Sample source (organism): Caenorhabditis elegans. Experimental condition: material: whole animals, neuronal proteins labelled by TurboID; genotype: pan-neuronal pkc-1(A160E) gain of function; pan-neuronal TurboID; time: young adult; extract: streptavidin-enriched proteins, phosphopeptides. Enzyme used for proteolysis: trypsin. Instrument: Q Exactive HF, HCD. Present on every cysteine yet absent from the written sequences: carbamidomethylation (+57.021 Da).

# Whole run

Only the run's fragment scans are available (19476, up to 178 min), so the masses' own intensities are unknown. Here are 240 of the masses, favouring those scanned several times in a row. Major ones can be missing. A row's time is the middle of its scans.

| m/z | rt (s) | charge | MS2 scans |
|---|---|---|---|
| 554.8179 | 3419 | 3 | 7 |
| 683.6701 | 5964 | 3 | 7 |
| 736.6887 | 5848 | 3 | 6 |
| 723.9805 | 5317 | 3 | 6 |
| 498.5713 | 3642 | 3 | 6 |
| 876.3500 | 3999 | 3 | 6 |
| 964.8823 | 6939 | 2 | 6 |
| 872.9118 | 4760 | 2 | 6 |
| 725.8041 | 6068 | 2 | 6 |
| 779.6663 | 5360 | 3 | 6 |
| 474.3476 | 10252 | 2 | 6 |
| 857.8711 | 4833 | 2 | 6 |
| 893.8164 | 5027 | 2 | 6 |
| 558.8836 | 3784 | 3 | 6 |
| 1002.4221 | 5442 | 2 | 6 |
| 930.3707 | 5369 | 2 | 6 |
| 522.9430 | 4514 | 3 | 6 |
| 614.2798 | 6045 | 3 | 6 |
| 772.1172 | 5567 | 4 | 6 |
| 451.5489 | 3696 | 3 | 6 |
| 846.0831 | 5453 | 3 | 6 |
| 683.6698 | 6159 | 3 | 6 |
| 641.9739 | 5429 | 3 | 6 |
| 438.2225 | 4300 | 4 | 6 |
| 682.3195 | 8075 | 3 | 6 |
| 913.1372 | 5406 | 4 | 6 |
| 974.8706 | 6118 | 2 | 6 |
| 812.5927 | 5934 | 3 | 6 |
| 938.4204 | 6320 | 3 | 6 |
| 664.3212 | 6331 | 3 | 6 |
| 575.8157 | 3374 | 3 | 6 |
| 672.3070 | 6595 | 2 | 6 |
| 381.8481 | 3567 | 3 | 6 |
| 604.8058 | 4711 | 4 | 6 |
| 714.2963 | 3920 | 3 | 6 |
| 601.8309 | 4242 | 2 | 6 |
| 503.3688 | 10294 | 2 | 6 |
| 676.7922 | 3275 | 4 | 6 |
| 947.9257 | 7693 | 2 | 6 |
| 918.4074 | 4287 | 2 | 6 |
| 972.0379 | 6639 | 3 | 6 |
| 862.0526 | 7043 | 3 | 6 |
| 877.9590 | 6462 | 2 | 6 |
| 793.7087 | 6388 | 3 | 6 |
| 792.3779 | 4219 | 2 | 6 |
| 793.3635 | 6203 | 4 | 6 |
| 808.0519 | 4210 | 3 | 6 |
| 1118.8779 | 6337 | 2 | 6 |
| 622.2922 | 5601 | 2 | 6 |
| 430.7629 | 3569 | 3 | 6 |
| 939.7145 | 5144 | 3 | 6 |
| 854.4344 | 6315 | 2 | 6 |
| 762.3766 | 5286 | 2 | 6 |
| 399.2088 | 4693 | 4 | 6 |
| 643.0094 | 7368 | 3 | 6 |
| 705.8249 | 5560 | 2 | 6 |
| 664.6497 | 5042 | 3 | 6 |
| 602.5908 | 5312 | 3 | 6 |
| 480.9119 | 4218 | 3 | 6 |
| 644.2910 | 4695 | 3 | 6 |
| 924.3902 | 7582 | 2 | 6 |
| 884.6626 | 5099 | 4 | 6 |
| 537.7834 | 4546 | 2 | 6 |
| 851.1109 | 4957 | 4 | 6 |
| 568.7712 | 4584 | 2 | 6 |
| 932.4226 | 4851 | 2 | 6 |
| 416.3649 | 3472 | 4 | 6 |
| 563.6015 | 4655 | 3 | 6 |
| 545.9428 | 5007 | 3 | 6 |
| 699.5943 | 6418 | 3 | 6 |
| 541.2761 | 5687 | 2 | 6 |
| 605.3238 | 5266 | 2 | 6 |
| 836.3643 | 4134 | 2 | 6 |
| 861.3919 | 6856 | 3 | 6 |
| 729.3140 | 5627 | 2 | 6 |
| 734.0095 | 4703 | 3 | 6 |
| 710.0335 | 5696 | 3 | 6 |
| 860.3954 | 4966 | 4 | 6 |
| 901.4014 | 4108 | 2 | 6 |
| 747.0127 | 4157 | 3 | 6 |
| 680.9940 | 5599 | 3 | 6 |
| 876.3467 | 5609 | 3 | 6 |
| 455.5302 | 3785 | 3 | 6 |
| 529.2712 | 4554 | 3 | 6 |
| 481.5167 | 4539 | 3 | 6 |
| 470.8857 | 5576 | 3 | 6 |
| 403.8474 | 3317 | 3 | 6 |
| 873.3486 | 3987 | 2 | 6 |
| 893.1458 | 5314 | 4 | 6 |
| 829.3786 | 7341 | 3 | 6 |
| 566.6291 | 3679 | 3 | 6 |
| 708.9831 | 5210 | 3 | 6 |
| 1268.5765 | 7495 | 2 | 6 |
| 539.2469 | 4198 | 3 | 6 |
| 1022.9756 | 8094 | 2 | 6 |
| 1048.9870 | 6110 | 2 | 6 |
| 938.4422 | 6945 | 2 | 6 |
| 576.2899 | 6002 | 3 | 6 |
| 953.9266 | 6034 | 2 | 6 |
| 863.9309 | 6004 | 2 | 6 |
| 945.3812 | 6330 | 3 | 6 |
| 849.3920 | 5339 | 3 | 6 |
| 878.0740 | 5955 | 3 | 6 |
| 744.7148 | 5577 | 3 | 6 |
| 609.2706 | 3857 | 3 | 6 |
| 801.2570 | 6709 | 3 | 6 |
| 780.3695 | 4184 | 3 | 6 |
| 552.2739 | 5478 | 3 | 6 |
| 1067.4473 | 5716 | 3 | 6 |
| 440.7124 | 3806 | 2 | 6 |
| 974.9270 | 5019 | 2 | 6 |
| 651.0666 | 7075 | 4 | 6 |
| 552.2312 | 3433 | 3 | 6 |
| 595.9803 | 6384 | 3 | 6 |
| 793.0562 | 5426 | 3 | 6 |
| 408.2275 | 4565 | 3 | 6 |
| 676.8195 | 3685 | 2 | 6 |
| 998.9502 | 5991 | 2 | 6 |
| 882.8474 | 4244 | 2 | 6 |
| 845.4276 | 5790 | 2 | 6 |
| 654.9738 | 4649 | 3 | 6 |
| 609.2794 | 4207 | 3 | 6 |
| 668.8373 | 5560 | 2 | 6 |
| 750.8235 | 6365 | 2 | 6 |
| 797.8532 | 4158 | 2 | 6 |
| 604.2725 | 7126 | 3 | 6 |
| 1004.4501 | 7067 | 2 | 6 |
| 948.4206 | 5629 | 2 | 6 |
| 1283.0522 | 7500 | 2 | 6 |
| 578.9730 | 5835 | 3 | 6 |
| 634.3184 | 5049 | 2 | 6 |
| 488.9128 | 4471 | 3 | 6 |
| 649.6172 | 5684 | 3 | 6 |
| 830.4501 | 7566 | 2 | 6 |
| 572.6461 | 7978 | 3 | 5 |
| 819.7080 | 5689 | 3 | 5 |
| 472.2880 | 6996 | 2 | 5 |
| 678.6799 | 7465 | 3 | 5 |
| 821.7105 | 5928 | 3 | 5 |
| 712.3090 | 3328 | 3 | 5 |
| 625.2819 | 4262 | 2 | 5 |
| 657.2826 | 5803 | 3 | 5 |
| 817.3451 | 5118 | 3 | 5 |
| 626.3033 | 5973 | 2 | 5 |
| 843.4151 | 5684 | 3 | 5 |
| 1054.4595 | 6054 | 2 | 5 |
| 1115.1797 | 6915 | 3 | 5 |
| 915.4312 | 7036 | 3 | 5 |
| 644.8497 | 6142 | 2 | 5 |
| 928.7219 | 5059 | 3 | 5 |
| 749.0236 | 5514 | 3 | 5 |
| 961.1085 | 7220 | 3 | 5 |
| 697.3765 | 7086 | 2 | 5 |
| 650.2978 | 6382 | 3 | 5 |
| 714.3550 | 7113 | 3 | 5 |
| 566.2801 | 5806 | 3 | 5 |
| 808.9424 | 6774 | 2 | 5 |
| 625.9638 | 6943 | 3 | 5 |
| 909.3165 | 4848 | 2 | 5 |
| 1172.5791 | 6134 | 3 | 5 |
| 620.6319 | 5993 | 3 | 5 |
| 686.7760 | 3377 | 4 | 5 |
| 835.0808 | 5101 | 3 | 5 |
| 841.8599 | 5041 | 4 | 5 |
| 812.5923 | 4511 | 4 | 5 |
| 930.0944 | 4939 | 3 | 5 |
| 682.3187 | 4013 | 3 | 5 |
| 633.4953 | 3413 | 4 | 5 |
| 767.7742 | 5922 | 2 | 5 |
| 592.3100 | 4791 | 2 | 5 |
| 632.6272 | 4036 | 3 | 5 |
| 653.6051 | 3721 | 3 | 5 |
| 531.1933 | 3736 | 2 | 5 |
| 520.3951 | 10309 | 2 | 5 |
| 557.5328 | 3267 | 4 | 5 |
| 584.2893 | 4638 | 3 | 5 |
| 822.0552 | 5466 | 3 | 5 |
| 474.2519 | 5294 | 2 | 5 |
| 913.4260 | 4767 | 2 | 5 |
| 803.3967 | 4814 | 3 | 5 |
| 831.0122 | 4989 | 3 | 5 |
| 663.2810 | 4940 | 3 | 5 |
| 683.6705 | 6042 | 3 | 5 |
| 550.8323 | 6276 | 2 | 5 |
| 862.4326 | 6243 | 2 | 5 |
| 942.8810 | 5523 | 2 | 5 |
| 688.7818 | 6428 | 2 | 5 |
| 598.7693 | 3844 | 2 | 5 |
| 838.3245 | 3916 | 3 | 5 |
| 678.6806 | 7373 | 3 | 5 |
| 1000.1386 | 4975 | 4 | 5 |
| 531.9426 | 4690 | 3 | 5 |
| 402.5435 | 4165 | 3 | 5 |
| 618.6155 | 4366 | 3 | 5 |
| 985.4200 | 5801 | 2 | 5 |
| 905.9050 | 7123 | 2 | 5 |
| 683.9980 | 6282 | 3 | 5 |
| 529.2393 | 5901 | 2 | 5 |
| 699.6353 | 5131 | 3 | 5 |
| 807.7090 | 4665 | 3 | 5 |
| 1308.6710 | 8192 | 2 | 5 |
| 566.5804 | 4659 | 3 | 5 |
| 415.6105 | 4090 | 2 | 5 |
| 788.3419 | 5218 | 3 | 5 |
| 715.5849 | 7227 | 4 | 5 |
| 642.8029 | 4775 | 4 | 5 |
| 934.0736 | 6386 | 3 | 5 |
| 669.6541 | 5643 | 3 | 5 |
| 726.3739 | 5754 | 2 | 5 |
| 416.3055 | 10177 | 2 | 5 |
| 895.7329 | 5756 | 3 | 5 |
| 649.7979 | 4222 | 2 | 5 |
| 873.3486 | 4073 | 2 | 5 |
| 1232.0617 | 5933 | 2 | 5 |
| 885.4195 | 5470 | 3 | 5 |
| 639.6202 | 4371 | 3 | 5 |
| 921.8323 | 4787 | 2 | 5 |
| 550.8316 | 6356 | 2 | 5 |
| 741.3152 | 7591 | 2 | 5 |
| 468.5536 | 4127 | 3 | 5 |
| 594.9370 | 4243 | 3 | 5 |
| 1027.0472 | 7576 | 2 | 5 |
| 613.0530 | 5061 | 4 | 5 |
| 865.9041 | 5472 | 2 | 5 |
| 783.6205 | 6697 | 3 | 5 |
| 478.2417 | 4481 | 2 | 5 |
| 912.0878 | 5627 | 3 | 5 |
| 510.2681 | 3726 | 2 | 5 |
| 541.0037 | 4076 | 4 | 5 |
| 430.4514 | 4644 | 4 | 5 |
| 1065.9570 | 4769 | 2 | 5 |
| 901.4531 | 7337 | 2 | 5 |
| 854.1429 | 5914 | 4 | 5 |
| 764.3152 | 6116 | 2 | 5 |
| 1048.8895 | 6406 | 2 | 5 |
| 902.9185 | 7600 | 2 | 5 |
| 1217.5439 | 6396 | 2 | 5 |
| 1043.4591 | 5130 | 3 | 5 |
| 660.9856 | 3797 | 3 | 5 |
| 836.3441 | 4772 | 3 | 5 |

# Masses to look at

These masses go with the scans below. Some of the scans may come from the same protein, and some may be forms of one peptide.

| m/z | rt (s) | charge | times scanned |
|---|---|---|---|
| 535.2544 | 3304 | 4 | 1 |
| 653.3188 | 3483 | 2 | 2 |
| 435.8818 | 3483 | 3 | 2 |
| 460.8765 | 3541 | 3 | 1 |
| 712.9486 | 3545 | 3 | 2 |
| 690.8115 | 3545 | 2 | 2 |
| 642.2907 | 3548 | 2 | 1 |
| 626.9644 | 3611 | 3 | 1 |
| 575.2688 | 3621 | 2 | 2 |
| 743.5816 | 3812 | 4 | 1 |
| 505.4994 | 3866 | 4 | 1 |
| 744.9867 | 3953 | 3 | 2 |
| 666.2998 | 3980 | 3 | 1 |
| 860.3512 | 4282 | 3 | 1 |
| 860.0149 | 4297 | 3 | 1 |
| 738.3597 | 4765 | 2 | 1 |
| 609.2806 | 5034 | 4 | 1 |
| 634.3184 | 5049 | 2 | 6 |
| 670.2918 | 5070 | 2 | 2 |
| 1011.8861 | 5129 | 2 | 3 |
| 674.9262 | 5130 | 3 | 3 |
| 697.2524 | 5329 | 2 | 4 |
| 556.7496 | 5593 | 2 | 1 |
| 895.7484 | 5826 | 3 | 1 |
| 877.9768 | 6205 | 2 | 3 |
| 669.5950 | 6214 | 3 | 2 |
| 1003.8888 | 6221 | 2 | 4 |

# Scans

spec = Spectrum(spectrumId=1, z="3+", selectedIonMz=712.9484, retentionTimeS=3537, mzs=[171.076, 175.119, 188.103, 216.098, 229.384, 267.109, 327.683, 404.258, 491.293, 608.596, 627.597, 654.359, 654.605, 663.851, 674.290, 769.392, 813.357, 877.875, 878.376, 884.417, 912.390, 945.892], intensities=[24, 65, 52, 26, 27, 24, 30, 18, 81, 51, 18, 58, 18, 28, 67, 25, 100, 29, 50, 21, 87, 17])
Putative peptide: NTS[Phospho]EPREDDEDDYSTKR (confident, 99%)
Source protein: CCAAT/enhancer-binding protein homolog 2 (cebp-2, Q8IG69)
Fragment matches:
| m/z | ion |
|---|---|
| 175.119 | y1 |
| 188.103 | a2 |
| 216.098 | b2 |
| 327.683 | y5(2+) |
| 404.258 | y3 |
| 491.293 | y4 |
| 654.359 | y5 |
| 769.392 | y6 |
| 813.357 | y13(2+) |
| 877.875 | y14(2+) |
| 878.376 | y14(2+) M+1 |
| 884.417 | y7 |
| 912.390 | y15-H3PO4(2+) |

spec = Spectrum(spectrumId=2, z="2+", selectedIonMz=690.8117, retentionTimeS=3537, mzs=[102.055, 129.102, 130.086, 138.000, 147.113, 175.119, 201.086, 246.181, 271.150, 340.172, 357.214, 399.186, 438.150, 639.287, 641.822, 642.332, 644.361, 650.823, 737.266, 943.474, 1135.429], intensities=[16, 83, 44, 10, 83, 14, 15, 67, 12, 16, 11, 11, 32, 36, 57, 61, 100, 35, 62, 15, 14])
Putative peptide: NRS[Phospho]PSDPTAEVK (probable, 90%)
Source protein: Choline kinase B2 (ckb-2, P46559)
Fragment matches:
| m/z | ion |
|---|---|
| 102.055 | E immonium |
| 129.102 | y1-H2O |
| 130.086 | y1-NH3 |
| 147.113 | y1 |
| 201.086 | internal AE |
| 246.181 | y2 |
| 271.150 | b2 |
| 340.172 | b3-H3PO4 |
| 357.214 | y3-H2O |
| 399.186 | internal PTAE |
| 438.150 | b3 |
| 639.287 | b6-H3PO4 |
| 641.822 | p-H3PO4(2+) |
| 644.361 | y6 |
| 737.266 | b6 |
| 943.474 | y9 |
| 1135.429 | b10 |

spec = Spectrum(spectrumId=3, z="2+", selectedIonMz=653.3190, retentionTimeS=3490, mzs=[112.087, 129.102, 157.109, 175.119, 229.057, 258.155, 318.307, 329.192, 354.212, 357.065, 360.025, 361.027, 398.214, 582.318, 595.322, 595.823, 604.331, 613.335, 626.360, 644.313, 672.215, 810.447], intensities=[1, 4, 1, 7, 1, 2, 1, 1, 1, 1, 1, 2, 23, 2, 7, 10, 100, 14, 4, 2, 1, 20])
Putative peptide: RTAS[Phospho]PSPSAPVR (probable, 90%)
Source protein: Hemiasterlin resistant protein 1 (har-1, Q09254)
Fragment matches:
| m/z | ion |
|---|---|
| 112.087 | R-NH3 immonium |
| 157.109 | y1-H2O |
| 175.119 | y1 |
| 258.155 | b2 |
| 329.192 | b3 |
| 354.212 | y3-NH3 |
| 398.214 | b4-H3PO4 |
| 604.331 | p-H3PO4(2+) |
| 626.360 | y6 |
| 644.313 | p-H2O(2+) |
| 810.447 | y8 |

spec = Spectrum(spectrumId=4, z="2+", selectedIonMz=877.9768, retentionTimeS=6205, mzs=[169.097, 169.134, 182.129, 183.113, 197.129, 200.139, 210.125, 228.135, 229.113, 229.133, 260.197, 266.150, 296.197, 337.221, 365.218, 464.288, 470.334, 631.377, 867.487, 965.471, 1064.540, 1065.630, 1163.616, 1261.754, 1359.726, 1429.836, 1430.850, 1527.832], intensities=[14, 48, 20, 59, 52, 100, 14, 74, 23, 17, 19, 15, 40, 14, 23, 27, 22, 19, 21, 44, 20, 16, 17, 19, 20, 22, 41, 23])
Putative peptide: QVPAPVVVAQES[Phospho]PILK (probable, 90%)
Source protein: FERM domain (Protein4.1-ezrin-radixin-moesin) family (frm-5.1, A0A8S4QDD1)
Fragment matches:
| m/z | ion |
|---|---|
| 169.097 | internal PA |
| 169.134 | internal VP-CO |
| 197.129 | internal VP |
| 200.139 | a2 |
| 210.125 | b2-H2O |
| 228.135 | b2 |
| 260.197 | y2 |
| 266.150 | internal PAP |
| 296.197 | internal PVV |
| 365.218 | internal VPAP |
| 464.288 | internal PAPVV |
| 470.334 | y4 |
| 631.377 | y12-H3PO4(2+) |
| 867.487 | y8-H3PO4 |
| 965.471 | y8 |
| 1064.540 | y9 |
| 1065.630 | y10-H3PO4 |
| 1163.616 | y10 |
| 1261.754 | y12-H3PO4 |
| 1359.726 | y12 |
| 1429.836 | y14-H3PO4 |
| 1527.832 | y14 |

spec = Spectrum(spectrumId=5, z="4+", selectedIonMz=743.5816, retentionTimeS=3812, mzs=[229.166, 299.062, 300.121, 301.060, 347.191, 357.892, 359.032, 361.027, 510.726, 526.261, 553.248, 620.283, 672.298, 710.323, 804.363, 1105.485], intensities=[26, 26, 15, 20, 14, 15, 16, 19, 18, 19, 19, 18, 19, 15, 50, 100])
Putative peptide: KPRAS[Phospho]VDGEESQSTDAKPQEMSADAEK (probable, 85%)
Source protein: CSD domain-containing protein (cey-2, P91306)
Fragment matches:
| m/z | ion |
|---|---|
| 347.191 | y3 |
| 510.726 | b9(2+) |
| 526.261 | b10-H3PO4(2+) |
| 553.248 | y10(2+) |
| 620.283 | b5 |
| 710.323 | y13(2+) |
| 804.363 | y15(2+) |
| 1105.485 | y10 |

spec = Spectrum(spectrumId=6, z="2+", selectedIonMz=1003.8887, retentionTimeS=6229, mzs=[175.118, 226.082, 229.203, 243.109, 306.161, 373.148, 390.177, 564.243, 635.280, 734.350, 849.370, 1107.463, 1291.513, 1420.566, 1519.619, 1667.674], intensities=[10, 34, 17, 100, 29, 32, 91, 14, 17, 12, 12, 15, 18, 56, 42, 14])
Putative peptide: NQFVES[Phospho]DEEDVAEEMR (confident, 99%)
Source protein: UBA domain-containing protein (CELE_T24B8.7, G5EG81)
Fragment matches:
| m/z | ion |
|---|---|
| 175.118 | y1 |
| 226.082 | b2-NH3 |
| 243.109 | b2 |
| 306.161 | y2 |
| 373.148 | b3-NH3 |
| 390.177 | b3 |
| 564.243 | y4 |
| 635.280 | y5 |
| 734.350 | y6 |
| 849.370 | y7 |
| 1107.463 | y9 |
| 1291.513 | y11-H3PO4 |
| 1420.566 | y12-H3PO4 |
| 1519.619 | y13-H3PO4 |

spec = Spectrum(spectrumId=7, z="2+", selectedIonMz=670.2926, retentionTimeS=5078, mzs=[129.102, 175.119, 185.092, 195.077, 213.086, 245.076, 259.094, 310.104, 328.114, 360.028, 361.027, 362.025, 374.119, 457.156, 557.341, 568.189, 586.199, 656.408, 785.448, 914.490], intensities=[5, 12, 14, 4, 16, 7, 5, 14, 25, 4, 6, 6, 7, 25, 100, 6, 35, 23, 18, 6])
Putative peptide: [Acetyl]-S[Phospho]TDEEVPLATR (likely, 70%); or [Acetyl]-ST[Phospho]DEEVPLATR (unlikely, 30%)
Source protein: Dipeptidyl Peptidase Four (IV) family (dpf-7, H2L0B1)
Fragment matches (best match):
| m/z | ion |
|---|---|
| 175.119 | y1 |
| 213.086 | b2-H3PO4 |
| 245.076 | internal DE |
| 259.094 | internal EE |
| 328.114 | b3-H3PO4 |
| 374.119 | internal DEE |
| 457.156 | b4-H3PO4 |
| 557.341 | y5 |
| 586.199 | b5-H3PO4 |
| 656.408 | y6 |
| 785.448 | y7 |
| 914.490 | y8 |

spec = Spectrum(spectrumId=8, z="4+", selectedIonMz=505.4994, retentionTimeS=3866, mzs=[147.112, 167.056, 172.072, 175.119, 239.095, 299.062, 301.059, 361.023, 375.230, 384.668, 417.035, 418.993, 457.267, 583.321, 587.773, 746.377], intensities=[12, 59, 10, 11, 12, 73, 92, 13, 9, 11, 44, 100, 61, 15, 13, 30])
Putative peptide: TNKKDEETGGNVYAHLDK (probable, 90%)
Source protein: Probable coatomer subunit gamma (copg-1, Q22498)
Fragment matches:
| m/z | ion |
|---|---|
| 147.112 | y1 |
| 375.230 | y3 |
| 583.321 | y5 |
| 587.773 | b11(2+) |
| 746.377 | y6 |

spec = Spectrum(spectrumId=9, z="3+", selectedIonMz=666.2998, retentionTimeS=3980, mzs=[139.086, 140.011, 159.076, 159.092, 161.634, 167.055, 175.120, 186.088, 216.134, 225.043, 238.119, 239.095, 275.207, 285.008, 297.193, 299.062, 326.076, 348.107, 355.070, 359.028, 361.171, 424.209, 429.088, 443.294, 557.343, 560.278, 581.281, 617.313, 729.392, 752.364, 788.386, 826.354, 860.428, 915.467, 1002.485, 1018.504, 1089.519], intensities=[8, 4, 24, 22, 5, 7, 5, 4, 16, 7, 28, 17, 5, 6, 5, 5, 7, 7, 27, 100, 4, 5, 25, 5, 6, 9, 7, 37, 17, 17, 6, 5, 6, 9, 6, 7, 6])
Putative peptide: SAS[Phospho]PATANQSSWGDNPAKK (probable, 95%)
Source protein: UBA domain-containing protein (CELE_T24B8.7, G5EG81)
Fragment matches:
| m/z | ion |
|---|---|
| 159.076 | b2 |
| 159.092 | W immonium |
| 275.207 | y2 |
| 297.193 | internal PAK |
| 326.076 | b3 |
| 443.294 | y4 |
| 557.343 | y5 |
| 729.392 | y7 |
| 752.364 | y14(2+) |
| 915.467 | y8 |
| 1002.485 | y9 |
| 1089.519 | y10 |

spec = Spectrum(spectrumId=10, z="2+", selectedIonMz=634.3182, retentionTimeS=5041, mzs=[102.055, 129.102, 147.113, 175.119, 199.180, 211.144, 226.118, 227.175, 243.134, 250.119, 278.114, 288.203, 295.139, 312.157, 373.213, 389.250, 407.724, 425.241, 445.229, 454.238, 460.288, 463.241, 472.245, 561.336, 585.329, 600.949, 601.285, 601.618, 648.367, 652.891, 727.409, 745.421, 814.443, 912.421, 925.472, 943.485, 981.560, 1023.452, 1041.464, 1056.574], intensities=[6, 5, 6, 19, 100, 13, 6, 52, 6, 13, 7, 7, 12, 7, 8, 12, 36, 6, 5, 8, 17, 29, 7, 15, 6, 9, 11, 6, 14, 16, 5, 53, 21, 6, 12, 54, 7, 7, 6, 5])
Putative peptide: LLES[Phospho]PSTATLR (confident, 99%)
Source protein: Arrestin C-terminal-like domain-containing protein (arrd-25, Q17624)
Fragment matches:
| m/z | ion |
|---|---|
| 102.055 | E immonium |
| 175.119 | y1 |
| 199.180 | a2 |
| 227.175 | b2 |
| 243.134 | internal LE |
| 288.203 | y2 |
| 373.213 | y7(2+) |
| 389.250 | y3 |
| 407.724 | y8-H3PO4(2+) |
| 425.241 | b4-H3PO4 |
| 460.288 | y4 |
| 472.245 | y9-H3PO4(2+) |
| 561.336 | y5 |
| 585.329 | p-H3PO4(2+) |
| 648.367 | y6 |
| 727.409 | y7-H2O |
| 745.421 | y7 |
| 814.443 | y8-H3PO4 |
| 912.421 | y8 |
| 943.485 | y9-H3PO4 |
| 1023.452 | y9-H2O |
| 1041.464 | y9 |
| 1056.574 | y10-H3PO4 |

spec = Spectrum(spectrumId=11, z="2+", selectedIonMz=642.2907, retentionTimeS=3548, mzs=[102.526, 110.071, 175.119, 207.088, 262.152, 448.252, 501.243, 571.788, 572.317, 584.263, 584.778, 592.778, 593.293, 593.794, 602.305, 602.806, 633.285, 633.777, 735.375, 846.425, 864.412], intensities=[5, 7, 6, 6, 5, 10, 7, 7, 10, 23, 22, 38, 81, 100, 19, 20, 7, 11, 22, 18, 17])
Putative peptide: NRS[Phospho]PSVDSVSR (probable, 90%)
Source protein: Poly(A) RNA polymerase gld-2 (gld-2, O17087)
Fragment matches:
| m/z | ion |
|---|---|
| 175.119 | y1 |
| 262.152 | y2 |
| 448.252 | y4 |
| 593.293 | p-H3PO4(2+) |
| 593.794 | p-H3PO4(2+) M+1 |
| 633.285 | p-H2O(2+) |
| 633.777 | p-NH3(2+) |
| 846.425 | y8 |

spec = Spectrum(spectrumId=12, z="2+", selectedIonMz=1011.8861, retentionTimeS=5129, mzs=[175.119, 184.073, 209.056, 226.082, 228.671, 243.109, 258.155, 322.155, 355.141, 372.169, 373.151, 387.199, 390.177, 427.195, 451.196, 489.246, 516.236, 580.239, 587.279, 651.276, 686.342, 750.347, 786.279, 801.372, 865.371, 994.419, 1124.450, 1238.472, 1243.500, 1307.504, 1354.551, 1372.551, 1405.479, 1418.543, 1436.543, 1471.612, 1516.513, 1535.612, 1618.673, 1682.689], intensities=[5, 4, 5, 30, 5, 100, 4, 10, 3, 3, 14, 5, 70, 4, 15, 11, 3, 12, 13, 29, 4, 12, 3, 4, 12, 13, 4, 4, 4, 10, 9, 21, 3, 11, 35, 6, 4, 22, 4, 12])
Compared with scan 6, the neutral mass is about 15.99 Da heavier. The peaks in common include scan 6's b2, b3 and y1. Moved by the same mass: scan 6's y2 to 322.155, y4 to 580.239, y5 to 651.276, y6 to 750.347, y7 to 865.371.
Putative peptide: NQFVES[Phospho]DEEDVAEEM[Oxidation]R (confident, 99%)
Source protein: UBA domain-containing protein (CELE_T24B8.7, G5EG81)
Fragment matches:
| m/z | ion |
|---|---|
| 175.119 | y1 |
| 226.082 | b2-NH3 |
| 243.109 | b2 |
| 258.155 | y2-CH4SO |
| 322.155 | y2 |
| 372.169 | b3-H2O |
| 373.151 | b3-NH3 |
| 387.199 | y3-CH4SO |
| 390.177 | b3 |
| 451.196 | y3 |
| 489.246 | b4 |
| 516.236 | y4-CH4SO |
| 580.239 | y4 |
| 587.279 | y5-CH4SO |
| 651.276 | y5 |
| 686.342 | y6-CH4SO |
| 750.347 | y6 |
| 801.372 | y7-CH4SO |
| 865.371 | y7 |
| 994.419 | y8 |
| 1238.472 | y10 |
| 1307.504 | y11-H3PO4 |
| 1405.479 | y11 |
| 1436.543 | y12-H3PO4 |
| 1516.513 | y12-H2O |
| 1535.612 | y13-H3PO4 |
| 1682.689 | y14-H3PO4 |

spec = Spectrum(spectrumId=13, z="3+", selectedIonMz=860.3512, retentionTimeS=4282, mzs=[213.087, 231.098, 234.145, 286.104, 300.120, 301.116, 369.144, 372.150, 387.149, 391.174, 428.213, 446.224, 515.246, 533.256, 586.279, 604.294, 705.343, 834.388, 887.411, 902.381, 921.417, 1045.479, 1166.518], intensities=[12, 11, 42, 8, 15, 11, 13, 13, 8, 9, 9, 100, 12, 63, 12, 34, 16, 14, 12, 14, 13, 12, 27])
Putative peptide: GAGDAADSSAVTESSESAS[Phospho]DVASPDSK at M+1 (likely, 70%); or GAGDAADSSAVTESSES[Phospho]ASDVASPDSK at M+1 (unlikely, 15%)
Source protein: CSD domain-containing protein (cey-2, P91306)
Fragment matches (best match):
| m/z | ion |
|---|---|
| 213.087 | internal PD |
| 231.098 | internal TE |
| 234.145 | y2 |
| 300.120 | internal SPD |
| 301.116 | b4 |
| 372.150 | b5 |
| 387.149 | internal SPDS |
| 428.213 | y4-H2O |
| 446.224 | y4 |
| 515.246 | y5-H2O |
| 533.256 | y5 |
| 586.279 | y6-H2O |
| 604.294 | y6 |
| 887.411 | y9-H3PO4 |
| 902.381 | b11 |
| 1045.479 | y11-H3PO4 |

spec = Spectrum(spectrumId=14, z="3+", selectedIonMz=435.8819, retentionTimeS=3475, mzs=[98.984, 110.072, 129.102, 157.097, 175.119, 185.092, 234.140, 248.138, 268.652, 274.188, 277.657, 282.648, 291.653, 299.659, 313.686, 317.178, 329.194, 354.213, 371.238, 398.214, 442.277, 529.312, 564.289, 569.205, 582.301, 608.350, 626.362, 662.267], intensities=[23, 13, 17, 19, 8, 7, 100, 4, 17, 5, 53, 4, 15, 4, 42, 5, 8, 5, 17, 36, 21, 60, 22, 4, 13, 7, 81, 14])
The same neutral mass as scan 3, in a different charge state and at about the same time. Recurring here: that scan's b3, y1 and y6.
Putative peptide: RTAS[Phospho]PSPSAPVR (confident, 98%)
Source protein: Hemiasterlin resistant protein 1 (har-1, Q09254)
Fragment matches:
| m/z | ion |
|---|---|
| 157.097 | internal PS-CO |
| 175.119 | y1 |
| 185.092 | internal PS |
| 248.138 | b5-H3PO4(2+) |
| 274.188 | y2 |
| 291.653 | b6-H3PO4(2+) |
| 313.686 | y6(2+) |
| 329.194 | b3 |
| 354.213 | y3-NH3 |
| 371.238 | y3 |
| 398.214 | b4-H3PO4 |
| 442.277 | y4 |
| 529.312 | y5 |
| 582.301 | b6-H3PO4 |
| 608.350 | y6-H2O |
| 626.362 | y6 |
| 662.267 | b6-H2O |

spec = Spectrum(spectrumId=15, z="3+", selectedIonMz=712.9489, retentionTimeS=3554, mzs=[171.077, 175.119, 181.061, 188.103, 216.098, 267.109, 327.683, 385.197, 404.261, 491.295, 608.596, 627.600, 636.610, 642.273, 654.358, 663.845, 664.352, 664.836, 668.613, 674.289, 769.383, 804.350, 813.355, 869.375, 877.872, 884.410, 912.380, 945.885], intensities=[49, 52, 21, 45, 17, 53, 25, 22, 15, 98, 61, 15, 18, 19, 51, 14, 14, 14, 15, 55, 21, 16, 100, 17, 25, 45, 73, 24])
Same precursor as scan 1 and at about the same time. Recurring here: scan 1's y3, y4, y5, y5(2+), y6, y7, y13(2+) and y14(2+).
Putative peptide: NTS[Phospho]EPREDDEDDYSTKR (confident, 98%)
Source protein: CCAAT/enhancer-binding protein homolog 2 (cebp-2, Q8IG69)
Fragment matches:
| m/z | ion |
|---|---|
| 175.119 | y1 |
| 188.103 | a2 |
| 216.098 | b2 |
| 327.683 | y5(2+) |
| 385.197 | y6(2+) |
| 404.261 | y3 |
| 491.295 | y4 |
| 654.358 | y5 |
| 769.383 | y6 |
| 804.350 | y13-H2O(2+) |
| 813.355 | y13(2+) |
| 869.375 | y14-NH3(2+) |
| 877.872 | y14(2+) |
| 884.410 | y7 |
| 912.380 | y15-H3PO4(2+) |

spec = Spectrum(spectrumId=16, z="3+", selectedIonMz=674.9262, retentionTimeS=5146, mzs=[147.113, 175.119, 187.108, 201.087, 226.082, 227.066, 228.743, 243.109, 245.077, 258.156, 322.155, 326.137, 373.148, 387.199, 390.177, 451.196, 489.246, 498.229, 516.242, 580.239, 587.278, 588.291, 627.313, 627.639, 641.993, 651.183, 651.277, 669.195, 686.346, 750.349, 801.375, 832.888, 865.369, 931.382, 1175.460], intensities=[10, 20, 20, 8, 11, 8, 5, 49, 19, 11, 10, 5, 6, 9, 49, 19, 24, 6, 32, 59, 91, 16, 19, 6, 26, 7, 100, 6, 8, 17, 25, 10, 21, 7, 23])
Same neutral mass as scan 12, at another charge and at about the same time. Recurring here: scan 12's b4, y1, y2, y3, y4, y5, y6 and y7.
Putative peptide: NQFVES[Phospho]DEEDVAEEM[Oxidation]R (confident, 99%)
Source protein: UBA domain-containing protein (CELE_T24B8.7, G5EG81)
Fragment matches:
| m/z | ion |
|---|---|
| 175.119 | y1 |
| 201.087 | internal AE |
| 226.082 | b2-NH3 |
| 227.066 | internal DE-H2O |
| 243.109 | b2 |
| 245.077 | internal DE |
| 258.156 | y2-CH4SO |
| 322.155 | y2 |
| 373.148 | b3-NH3 |
| 387.199 | y3-CH4SO |
| 390.177 | b3 |
| 451.196 | y3 |
| 489.246 | b4 |
| 516.242 | y4-CH4SO |
| 580.239 | y4 |
| 587.278 | y5-CH4SO |
| 651.277 | y5 |
| 686.346 | y6-CH4SO |
| 750.349 | y6 |
| 801.375 | y7-CH4SO |
| 865.369 | y7 |
| 931.382 | b8-H3PO4 |
| 1175.460 | b10-H3PO4 |

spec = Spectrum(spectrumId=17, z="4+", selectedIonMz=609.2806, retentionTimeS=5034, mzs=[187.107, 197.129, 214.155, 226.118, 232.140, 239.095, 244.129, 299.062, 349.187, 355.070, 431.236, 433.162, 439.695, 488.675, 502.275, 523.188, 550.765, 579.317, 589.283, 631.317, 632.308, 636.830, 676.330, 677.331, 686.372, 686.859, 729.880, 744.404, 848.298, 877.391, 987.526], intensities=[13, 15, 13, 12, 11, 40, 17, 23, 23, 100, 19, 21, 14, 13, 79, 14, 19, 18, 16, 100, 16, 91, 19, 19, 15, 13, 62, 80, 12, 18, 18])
Putative peptide: KGHS[Phospho]DNEQSVDGIDKIEAAANR (probable, 90%)
Source protein: adenylate cyclase (acy-3, G5EE33)
Fragment matches:
| m/z | ion |
|---|---|
| 187.107 | internal SV |
| 244.129 | internal DK |
| 431.236 | y4 |
| 439.695 | b8-H3PO4(2+) |
| 488.675 | b8(2+) |
| 502.275 | y5 |
| 523.188 | b9-H2O(2+) |
| 579.317 | y11(2+) |
| 631.317 | y6 |
| 636.830 | y12(2+) |
| 686.372 | y13(2+) |
| 729.880 | y14(2+) |
| 744.404 | y7 |
| 848.298 | b7 |
| 987.526 | y9 |

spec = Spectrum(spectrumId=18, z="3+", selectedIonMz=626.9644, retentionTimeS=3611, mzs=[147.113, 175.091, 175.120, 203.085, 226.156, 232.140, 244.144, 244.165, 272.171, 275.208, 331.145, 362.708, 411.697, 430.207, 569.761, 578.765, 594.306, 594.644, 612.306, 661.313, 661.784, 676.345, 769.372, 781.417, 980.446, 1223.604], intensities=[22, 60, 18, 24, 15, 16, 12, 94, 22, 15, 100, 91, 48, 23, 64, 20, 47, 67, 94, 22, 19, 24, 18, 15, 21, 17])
Putative peptide: AMQVKPADTDSRPAS[Phospho]PK (likely, 70%); or AMQVKPADTDS[Phospho]RPASPK (unlikely, 20%)
Source protein: Putative RNA-binding protein (unc-75, G5EE68)
Fragment matches (best match):
| m/z | ion |
|---|---|
| 147.113 | y1 |
| 175.091 | a2 |
| 203.085 | b2 |
| 226.156 | y2-H2O |
| 244.165 | y2 |
| 331.145 | b3 |
| 362.708 | y7-H3PO4(2+) |
| 411.697 | y7(2+) |
| 430.207 | b4 |
| 594.306 | p-H3PO4(3+) |
| 594.644 | p-H3PO4(3+) M+1 |
| 612.306 | y12-H3PO4(2+) |
| 676.345 | y13-H3PO4(2+) |
| 769.372 | b15-H3PO4(2+) |
| 1223.604 | y12-H3PO4 |

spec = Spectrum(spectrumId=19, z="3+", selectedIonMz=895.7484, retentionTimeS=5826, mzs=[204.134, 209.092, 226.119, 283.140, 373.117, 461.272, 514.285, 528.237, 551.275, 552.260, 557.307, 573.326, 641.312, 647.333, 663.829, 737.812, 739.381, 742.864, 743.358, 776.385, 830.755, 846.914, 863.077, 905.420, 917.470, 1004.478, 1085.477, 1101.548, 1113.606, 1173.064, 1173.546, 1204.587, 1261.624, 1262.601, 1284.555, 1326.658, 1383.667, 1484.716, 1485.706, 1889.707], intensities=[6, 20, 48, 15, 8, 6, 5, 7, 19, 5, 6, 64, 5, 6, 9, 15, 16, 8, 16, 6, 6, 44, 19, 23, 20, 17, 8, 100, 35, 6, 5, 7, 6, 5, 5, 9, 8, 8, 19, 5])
Putative peptide: DKSNTLES[Phospho]FVTGPQPVEEADEKGK (unlikely, 30%); or DKSNT[Phospho]LESFVTGPQPVEEADEKGK (unlikely, 30%); or DKS[Phospho]NTLESFVTGPQPVEEADEKGK (unlikely, 30%)
Source protein: Arrestin C-terminal-like domain-containing protein (arrd-25, Q17624)
Fragment matches (best match):
| m/z | ion |
|---|---|
| 204.134 | y2 |
| 226.119 | b2-H2O |
| 283.140 | internal GPQ |
| 461.272 | y4 |
| 528.237 | b5-H2O |
| 551.275 | y10(2+) |
| 647.333 | y6 |
| 663.829 | y12(2+) |
| 742.864 | y14(2+) |
| 776.385 | y7 |
| 863.077 | p-H3PO4(3+) |
| 905.420 | y8 |
| 1004.478 | y9 |
| 1101.548 | y10 |
| 1204.587 | b11-H3PO4 |
| 1261.624 | b12-H3PO4 |
| 1284.555 | b11-H2O |
| 1326.658 | y12 |
| 1383.667 | y13 |
| 1484.716 | y14 |

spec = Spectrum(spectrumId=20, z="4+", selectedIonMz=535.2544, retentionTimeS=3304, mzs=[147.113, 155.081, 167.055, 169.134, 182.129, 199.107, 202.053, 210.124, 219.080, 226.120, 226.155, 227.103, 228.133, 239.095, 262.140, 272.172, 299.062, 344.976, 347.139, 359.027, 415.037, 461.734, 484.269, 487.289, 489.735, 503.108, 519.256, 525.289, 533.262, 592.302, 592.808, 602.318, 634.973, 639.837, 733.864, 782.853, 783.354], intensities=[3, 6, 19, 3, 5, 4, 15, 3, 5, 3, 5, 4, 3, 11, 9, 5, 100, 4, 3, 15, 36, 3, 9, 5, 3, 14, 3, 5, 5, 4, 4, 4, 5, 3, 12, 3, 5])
Putative peptide: AM[Oxidation]QVKPADTDSRPAS[Phospho]PKDK (probable, 85%); or AM[Oxidation]QVKPADTDS[Phospho]RPASPKDK (unlikely, 10%)
Source protein: Putative RNA-binding protein (unc-75, G5EE68)
Fragment matches (best match):
| m/z | ion |
|---|---|
| 147.113 | y1 |
| 155.081 | b2-CH4SO |
| 219.080 | b2 |
| 262.140 | y2 |
| 347.139 | b3 |
| 484.269 | y9-H3PO4(2+) |
| 487.289 | y4 |
| 489.735 | y8(2+) |
| 519.256 | p-CH4SO(4+) |
| 533.262 | y9(2+) |
| 592.302 | y11-H3PO4(2+) |
| 592.808 | y11-H3PO4(2+) M+1 |
| 733.864 | b14-H2O(2+) |
| 782.853 | y14(2+) |
| 783.354 | y14(2+) M+1 |

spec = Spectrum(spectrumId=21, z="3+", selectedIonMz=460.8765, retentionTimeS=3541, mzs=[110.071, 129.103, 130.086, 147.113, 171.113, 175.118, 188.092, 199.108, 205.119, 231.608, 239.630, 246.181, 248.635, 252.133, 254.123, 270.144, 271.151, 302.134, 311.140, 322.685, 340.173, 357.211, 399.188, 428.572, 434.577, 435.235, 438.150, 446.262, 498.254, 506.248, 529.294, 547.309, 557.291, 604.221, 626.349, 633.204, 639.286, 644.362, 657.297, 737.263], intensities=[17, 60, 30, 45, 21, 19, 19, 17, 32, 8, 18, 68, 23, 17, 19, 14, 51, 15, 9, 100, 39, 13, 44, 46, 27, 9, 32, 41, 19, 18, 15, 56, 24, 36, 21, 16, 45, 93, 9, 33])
The same neutral mass as scan 2, at another charge and at about the same time. Recurring here: that scan's b2, b3, b6, y1, y2 and y6.
Putative peptide: NRS[Phospho]PSDPTAEVK (confident, 99%)
Source protein: Choline kinase B2 (ckb-2, P46559)
Fragment matches:
| m/z | ion |
|---|---|
| 129.103 | y1-H2O |
| 130.086 | y1-NH3 |
| 147.113 | y1 |
| 171.113 | internal PT-CO |
| 199.108 | internal PT |
| 246.181 | y2 |
| 252.133 | internal PTA-H2O |
| 254.123 | b2-NH3 |
| 270.144 | internal PTA |
| 271.151 | b2 |
| 302.134 | internal TAE |
| 322.685 | y6(2+) |
| 340.173 | b3-H3PO4 |
| 357.211 | y3-H2O |
| 399.188 | internal PTAE |
| 438.150 | b3 |
| 446.262 | y4 |
| 498.254 | internal PTAEV |
| 529.294 | y5-H2O |
| 547.309 | y5 |
| 604.221 | b5-H2O |
| 626.349 | y6-H2O |
| 639.286 | b6-H3PO4 |
| 644.362 | y6 |
| 737.263 | b6 |

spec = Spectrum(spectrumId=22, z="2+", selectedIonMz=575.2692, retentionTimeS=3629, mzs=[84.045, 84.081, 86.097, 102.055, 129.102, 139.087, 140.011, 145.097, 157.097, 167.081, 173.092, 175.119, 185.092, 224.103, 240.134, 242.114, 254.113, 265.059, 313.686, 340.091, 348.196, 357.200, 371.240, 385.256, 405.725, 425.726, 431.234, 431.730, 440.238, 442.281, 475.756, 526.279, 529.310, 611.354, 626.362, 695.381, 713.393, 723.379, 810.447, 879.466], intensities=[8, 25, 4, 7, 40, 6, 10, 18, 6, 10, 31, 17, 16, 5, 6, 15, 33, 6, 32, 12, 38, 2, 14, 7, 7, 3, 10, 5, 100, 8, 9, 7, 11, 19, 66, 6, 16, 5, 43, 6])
Relative to scan 3, this peptide measures about 156.10 Da lighter. Shared peaks include scan 3's y1, y6 and y8. Moved by the same mass: that scan's b3 to 173.092 (b2 here).
Putative peptide: TAS[Phospho]PSPSAPVR (confident, 99%)
Source protein: Hemiasterlin resistant protein 1 (har-1, Q09254)
Fragment matches:
| m/z | ion |
|---|---|
| 145.097 | a2 |
| 157.097 | internal PS-CO |
| 167.081 | internal PS-H2O |
| 173.092 | b2 |
| 175.119 | y1 |
| 185.092 | internal PS |
| 242.114 | b3-H3PO4 |
| 265.059 | internal S[Phospho]P |
| 313.686 | y6(2+) |
| 340.091 | b3 |
| 348.196 | y7-H2O(2+) |
| 357.200 | y7(2+) |
| 371.240 | y3 |
| 405.725 | y8(2+) |
| 440.238 | y9-H3PO4(2+) |
| 442.281 | y4 |
| 475.756 | y10-H3PO4(2+) |
| 526.279 | p-H3PO4(2+) |
| 529.310 | y5 |
| 626.362 | y6 |
| 695.381 | y7-H2O |
| 713.393 | y7 |
| 810.447 | y8 |
| 879.466 | y9-H3PO4 |

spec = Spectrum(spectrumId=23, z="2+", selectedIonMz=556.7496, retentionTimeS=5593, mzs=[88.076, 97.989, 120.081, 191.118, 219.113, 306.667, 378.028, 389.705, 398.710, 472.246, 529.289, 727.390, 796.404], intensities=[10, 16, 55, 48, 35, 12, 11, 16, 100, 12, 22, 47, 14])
Putative peptide: AFS[Phospho]PTPAWR (confident, 99%)
Source protein: Histone H3-K79 methyltransferase (CELE_F39G3.3, O16274)
Fragment matches:
| m/z | ion |
|---|---|
| 120.081 | F immonium |
| 191.118 | a2 |
| 219.113 | b2 |
| 306.667 | y5-H2O(2+) |
| 398.710 | y7-H3PO4(2+) |
| 472.246 | y8-H3PO4(2+) |
| 529.289 | y4 |
| 727.390 | y6 |
| 796.404 | y7-H3PO4 |

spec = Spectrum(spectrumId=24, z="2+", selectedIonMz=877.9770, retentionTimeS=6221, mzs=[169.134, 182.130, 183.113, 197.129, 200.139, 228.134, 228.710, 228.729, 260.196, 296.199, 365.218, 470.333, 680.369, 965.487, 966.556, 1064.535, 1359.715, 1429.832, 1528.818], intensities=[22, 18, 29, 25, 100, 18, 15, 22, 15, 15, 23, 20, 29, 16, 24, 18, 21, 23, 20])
The same precursor as scan 4 and at about the same time. The peaks in common include scan 4's b2, y2, y4, y9 and y12.
Putative peptide: QVPAPVVVAQES[Phospho]PILK (probable, 90%)
Source protein: FERM domain (Protein4.1-ezrin-radixin-moesin) family (frm-5.1, A0A8S4QDD1)
Fragment matches:
| m/z | ion |
|---|---|
| 169.134 | internal VP-CO |
| 197.129 | internal VP |
| 200.139 | a2 |
| 228.134 | b2 |
| 260.196 | y2 |
| 365.218 | internal VPAP |
| 470.333 | y4 |
| 680.369 | y12(2+) |
| 966.556 | y9-H3PO4 |
| 1064.535 | y9 |
| 1359.715 | y12 |
| 1429.832 | y14-H3PO4 |

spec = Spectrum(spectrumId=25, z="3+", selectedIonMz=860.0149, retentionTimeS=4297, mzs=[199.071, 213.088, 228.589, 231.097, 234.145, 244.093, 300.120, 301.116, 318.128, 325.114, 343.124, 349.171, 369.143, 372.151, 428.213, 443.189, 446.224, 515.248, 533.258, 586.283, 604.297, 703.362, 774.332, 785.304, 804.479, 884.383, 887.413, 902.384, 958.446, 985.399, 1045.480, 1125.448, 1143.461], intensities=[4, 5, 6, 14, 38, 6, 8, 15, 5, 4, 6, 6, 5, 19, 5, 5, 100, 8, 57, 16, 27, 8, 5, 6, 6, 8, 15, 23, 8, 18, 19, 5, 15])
Putative peptide: GAGDAADSSAVTESSESAS[Phospho]DVASPDSK (confident, 98%)
Source protein: CSD domain-containing protein (cey-2, P91306)
Fragment matches:
| m/z | ion |
|---|---|
| 213.088 | internal PD |
| 231.097 | internal TE |
| 234.145 | y2 |
| 244.093 | internal AGD |
| 300.120 | internal SPD |
| 301.116 | b4 |
| 318.128 | internal TES |
| 349.171 | y3 |
| 372.151 | b5 |
| 428.213 | y4-H2O |
| 443.189 | b6 |
| 446.224 | y4 |
| 515.248 | y5-H2O |
| 533.258 | y5 |
| 586.283 | y6-H2O |
| 604.297 | y6 |
| 703.362 | y7 |
| 785.304 | b10-H2O |
| 884.383 | b11-H2O |
| 887.413 | y9-H3PO4 |
| 902.384 | b11 |
| 958.446 | y10-H3PO4 |
| 985.399 | y9 |
| 1045.480 | y11-H3PO4 |
| 1125.448 | y11-H2O |
| 1143.461 | y11 |

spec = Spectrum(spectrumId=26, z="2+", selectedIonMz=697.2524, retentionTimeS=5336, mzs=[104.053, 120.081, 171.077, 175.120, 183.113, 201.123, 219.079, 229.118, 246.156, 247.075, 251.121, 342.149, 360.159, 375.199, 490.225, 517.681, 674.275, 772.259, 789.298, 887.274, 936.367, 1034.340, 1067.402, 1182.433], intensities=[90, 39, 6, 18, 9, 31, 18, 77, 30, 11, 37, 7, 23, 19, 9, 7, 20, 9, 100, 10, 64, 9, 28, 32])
Putative peptide: IDMFDS[Phospho]DDEAR (confident, 99%)
Source protein: Ubiquitin carboxyl-terminal hydrolase 7 (math-33, Q7JKC3)
Fragment matches:
| m/z | ion |
|---|---|
| 104.053 | M immonium |
| 120.081 | F immonium |
| 175.120 | y1 |
| 201.123 | a2 |
| 219.079 | internal DM-CO |
| 229.118 | b2 |
| 246.156 | y2 |
| 247.075 | internal DM |
| 342.149 | b3-H2O |
| 360.159 | b3 |
| 375.199 | y3 |
| 490.225 | y4 |
| 517.681 | y8(2+) |
| 674.275 | y6-H3PO4 |
| 772.259 | y6 |
| 789.298 | y7-H3PO4 |
| 887.274 | y7 |
| 936.367 | y8-H3PO4 |
| 1034.340 | y8 |
| 1067.402 | y9-H3PO4 |
| 1182.433 | y10-H3PO4 |

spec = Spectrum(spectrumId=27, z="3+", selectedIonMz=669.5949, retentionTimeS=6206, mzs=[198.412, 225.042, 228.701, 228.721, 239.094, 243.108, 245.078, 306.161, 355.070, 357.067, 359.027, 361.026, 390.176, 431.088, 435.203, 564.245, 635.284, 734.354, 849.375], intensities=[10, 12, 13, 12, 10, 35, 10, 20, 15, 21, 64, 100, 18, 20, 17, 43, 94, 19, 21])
The same neutral mass as scan 6, in a different charge state and at about the same time. Shared peaks include that scan's b2, b3, y2, y4, y5, y6 and y7.
Putative peptide: NQFVES[Phospho]DEEDVAEEMR (confident, 99%)
Source protein: UBA domain-containing protein (CELE_T24B8.7, G5EG81)
Fragment matches:
| m/z | ion |
|---|---|
| 243.108 | b2 |
| 245.078 | internal DE |
| 306.161 | y2 |
| 390.176 | b3 |
| 435.203 | y3 |
| 564.245 | y4 |
| 635.284 | y5 |
| 734.354 | y6 |
| 849.375 | y7 |

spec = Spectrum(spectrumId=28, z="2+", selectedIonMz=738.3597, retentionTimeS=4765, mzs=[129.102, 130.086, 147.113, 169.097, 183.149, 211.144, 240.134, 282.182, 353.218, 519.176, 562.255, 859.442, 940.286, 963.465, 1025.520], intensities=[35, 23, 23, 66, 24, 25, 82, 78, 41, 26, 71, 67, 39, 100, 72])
Putative peptide: LPAAPS[Phospho]PTNEASLK (probable, 90%)
Source protein: Histone H3-K79 methyltransferase (CELE_F39G3.3, O16274)
Fragment matches:
| m/z | ion |
|---|---|
| 129.102 | y1-H2O |
| 130.086 | y1-NH3 |
| 147.113 | y1 |
| 169.097 | internal PA |
| 183.149 | a2 |
| 211.144 | b2 |
| 240.134 | internal PAA |
| 282.182 | b3 |
| 353.218 | b4 |
| 562.255 | y10(2+) |
| 1025.520 | y10-H3PO4 |

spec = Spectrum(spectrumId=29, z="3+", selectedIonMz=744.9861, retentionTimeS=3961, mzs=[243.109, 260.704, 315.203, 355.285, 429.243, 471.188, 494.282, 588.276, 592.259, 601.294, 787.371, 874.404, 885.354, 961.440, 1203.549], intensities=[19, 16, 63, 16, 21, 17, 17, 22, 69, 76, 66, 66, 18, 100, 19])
Putative peptide: KRS[Phospho]AS[Phospho]PATANQSSWGDNPAK (probable, 85%)
Source protein: UBA domain-containing protein (CELE_T24B8.7, G5EG81)
Fragment matches:
| m/z | ion |
|---|---|
| 243.109 | internal NQ |
| 315.203 | y3 |
| 429.243 | y4 |
| 471.188 | b8-H2O(2+) |
| 592.259 | b5-H3PO4 |
| 601.294 | y6 |
| 787.371 | y7 |
| 874.404 | y8 |
| 961.440 | y9 |
| 1203.549 | y11 |

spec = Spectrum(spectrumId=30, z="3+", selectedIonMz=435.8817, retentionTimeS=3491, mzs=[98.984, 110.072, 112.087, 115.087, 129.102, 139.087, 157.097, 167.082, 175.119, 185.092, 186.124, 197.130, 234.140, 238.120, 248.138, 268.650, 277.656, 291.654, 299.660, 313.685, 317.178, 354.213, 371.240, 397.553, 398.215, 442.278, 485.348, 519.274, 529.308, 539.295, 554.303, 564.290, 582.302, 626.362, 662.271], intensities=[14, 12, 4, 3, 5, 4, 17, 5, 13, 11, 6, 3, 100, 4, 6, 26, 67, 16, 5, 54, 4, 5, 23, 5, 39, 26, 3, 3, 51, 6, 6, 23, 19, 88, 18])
Same precursor as scan 14 and at about the same time. Recurring here: scan 14's y1, y3, y4, y5, y6 and y6(2+).
Putative peptide: RTAS[Phospho]PSPSAPVR (probable, 90%); or RT[Phospho]ASPSPSAPVR (unlikely, 10%)
Source protein: Hemiasterlin resistant protein 1 (har-1, Q09254)
Fragment matches (best match):
| m/z | ion |
|---|---|
| 112.087 | R-NH3 immonium |
| 157.097 | internal PS-CO |
| 167.082 | internal PS-H2O |
| 175.119 | y1 |
| 185.092 | internal PS |
| 186.124 | y3(2+) |
| 197.130 | internal PV |
| 248.138 | b5-H3PO4(2+) |
| 291.654 | b6-H3PO4(2+) |
| 313.685 | y6(2+) |
| 354.213 | y3-NH3 |
| 371.240 | y3 |
| 398.215 | b4-H3PO4 |
| 442.278 | y4 |
| 529.308 | y5 |
| 582.302 | b6-H3PO4 |
| 626.362 | y6 |
| 662.271 | b6-H2O |

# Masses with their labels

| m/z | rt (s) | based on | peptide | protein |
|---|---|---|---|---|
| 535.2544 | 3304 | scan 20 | AM[Oxidation]QVKPADTDSRPAS[Phospho]PKDK (site uncertain) | unc-75 |
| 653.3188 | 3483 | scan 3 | RTAS[Phospho]PSPSAPVR | har-1 |
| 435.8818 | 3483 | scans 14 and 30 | RTAS[Phospho]PSPSAPVR | har-1 |
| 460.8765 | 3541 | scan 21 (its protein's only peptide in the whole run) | NRS[Phospho]PSDPTAEVK | ckb-2 (rests on one peptide) |
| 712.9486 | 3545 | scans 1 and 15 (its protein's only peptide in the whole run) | NTS[Phospho]EPREDDEDDYSTKR | cebp-2 (rests on one peptide) |
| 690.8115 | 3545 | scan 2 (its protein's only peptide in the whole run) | NRS[Phospho]PSDPTAEVK | ckb-2 (rests on one peptide) |
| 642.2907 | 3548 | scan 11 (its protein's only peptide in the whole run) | NRS[Phospho]PSVDSVSR | gld-2 (rests on one peptide) |
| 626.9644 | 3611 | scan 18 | AMQVKPADTDSRPAS[Phospho]PK (site uncertain) | unc-75 |
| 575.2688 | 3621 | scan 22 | TAS[Phospho]PSPSAPVR | har-1 |
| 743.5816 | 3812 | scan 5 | KPRAS[Phospho]VDGEESQSTDAKPQEMSADAEK | cey-2 |
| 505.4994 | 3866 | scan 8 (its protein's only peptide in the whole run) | TNKKDEETGGNVYAHLDK | copg-1 (rests on one peptide) |
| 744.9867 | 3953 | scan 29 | KRS[Phospho]AS[Phospho]PATANQSSWGDNPAK | UBA domain-containing protein (G5EG81) |
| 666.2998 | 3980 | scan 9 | SAS[Phospho]PATANQSSWGDNPAKK | UBA domain-containing protein (G5EG81) |
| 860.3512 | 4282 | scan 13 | GAGDAADSSAVTESSESAS[Phospho]DVASPDSK at M+1 (site uncertain) | cey-2 |
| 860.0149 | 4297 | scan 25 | GAGDAADSSAVTESSESAS[Phospho]DVASPDSK | cey-2 |
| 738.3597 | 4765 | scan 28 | LPAAPS[Phospho]PTNEASLK | Histone H3-K79 methyltransferase (O16274) |
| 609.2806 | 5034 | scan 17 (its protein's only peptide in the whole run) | KGHS[Phospho]DNEQSVDGIDKIEAAANR | acy-3 (rests on one peptide) |
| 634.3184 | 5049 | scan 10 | LLES[Phospho]PSTATLR | arrd-25 |
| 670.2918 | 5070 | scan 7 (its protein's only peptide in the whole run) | [Acetyl]-S[Phospho]TDEEVPLATR (site uncertain) | dpf-7 (rests on one peptide) |
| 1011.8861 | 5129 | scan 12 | NQFVES[Phospho]DEEDVAEEM[Oxidation]R | UBA domain-containing protein (G5EG81) |
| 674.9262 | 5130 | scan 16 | NQFVES[Phospho]DEEDVAEEM[Oxidation]R | UBA domain-containing protein (G5EG81) |
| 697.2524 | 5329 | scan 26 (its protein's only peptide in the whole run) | IDMFDS[Phospho]DDEAR | math-33 (rests on one peptide) |
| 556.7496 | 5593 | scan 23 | AFS[Phospho]PTPAWR | Histone H3-K79 methyltransferase (O16274) |
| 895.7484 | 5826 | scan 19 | DKSNTLES[Phospho]FVTGPQPVEEADEKGK (site uncertain) | arrd-25 |
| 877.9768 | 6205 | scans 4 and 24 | QVPAPVVVAQES[Phospho]PILK | frm-5.1 |
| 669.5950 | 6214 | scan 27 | NQFVES[Phospho]DEEDVAEEMR | UBA domain-containing protein (G5EG81) |
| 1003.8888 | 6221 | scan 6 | NQFVES[Phospho]DEEDVAEEMR | UBA domain-containing protein (G5EG81) |

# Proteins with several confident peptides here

- Scans 3, 14, 22 and 30: 2 peptides of Hemiasterlin resistant protein 1 (har-1, Q09254). These scans cover residues 5-16 of its 154 residues.
- Scans 5, 13 and 25: 2 peptides of CSD domain-containing protein (cey-2, P91306). These scans cover residues 159-185 and 205-231 of its 267 residues.
- Scans 6, 9, 12, 16, 27 and 29: 3 peptides of UBA domain-containing protein (CELE_T24B8.7, G5EG81). These scans cover residues 87-107 and 199-214 of its 2938 residues.
- Scans 10 and 19: 2 peptides of Arrestin C-terminal-like domain-containing protein (arrd-25, Q17624). These scans cover residues 296-306 and 342-365 of its 584 residues.
- Scans 18 and 20: 2 peptides of Putative RNA-binding protein (unc-75, G5EE68). These scans cover residues 102-120 of its 514 residues.
- Scans 23 and 28: 2 peptides of Histone H3-K79 methyltransferase (CELE_F39G3.3, O16274). These scans cover residues 224-232 and 566-579 of its 714 residues.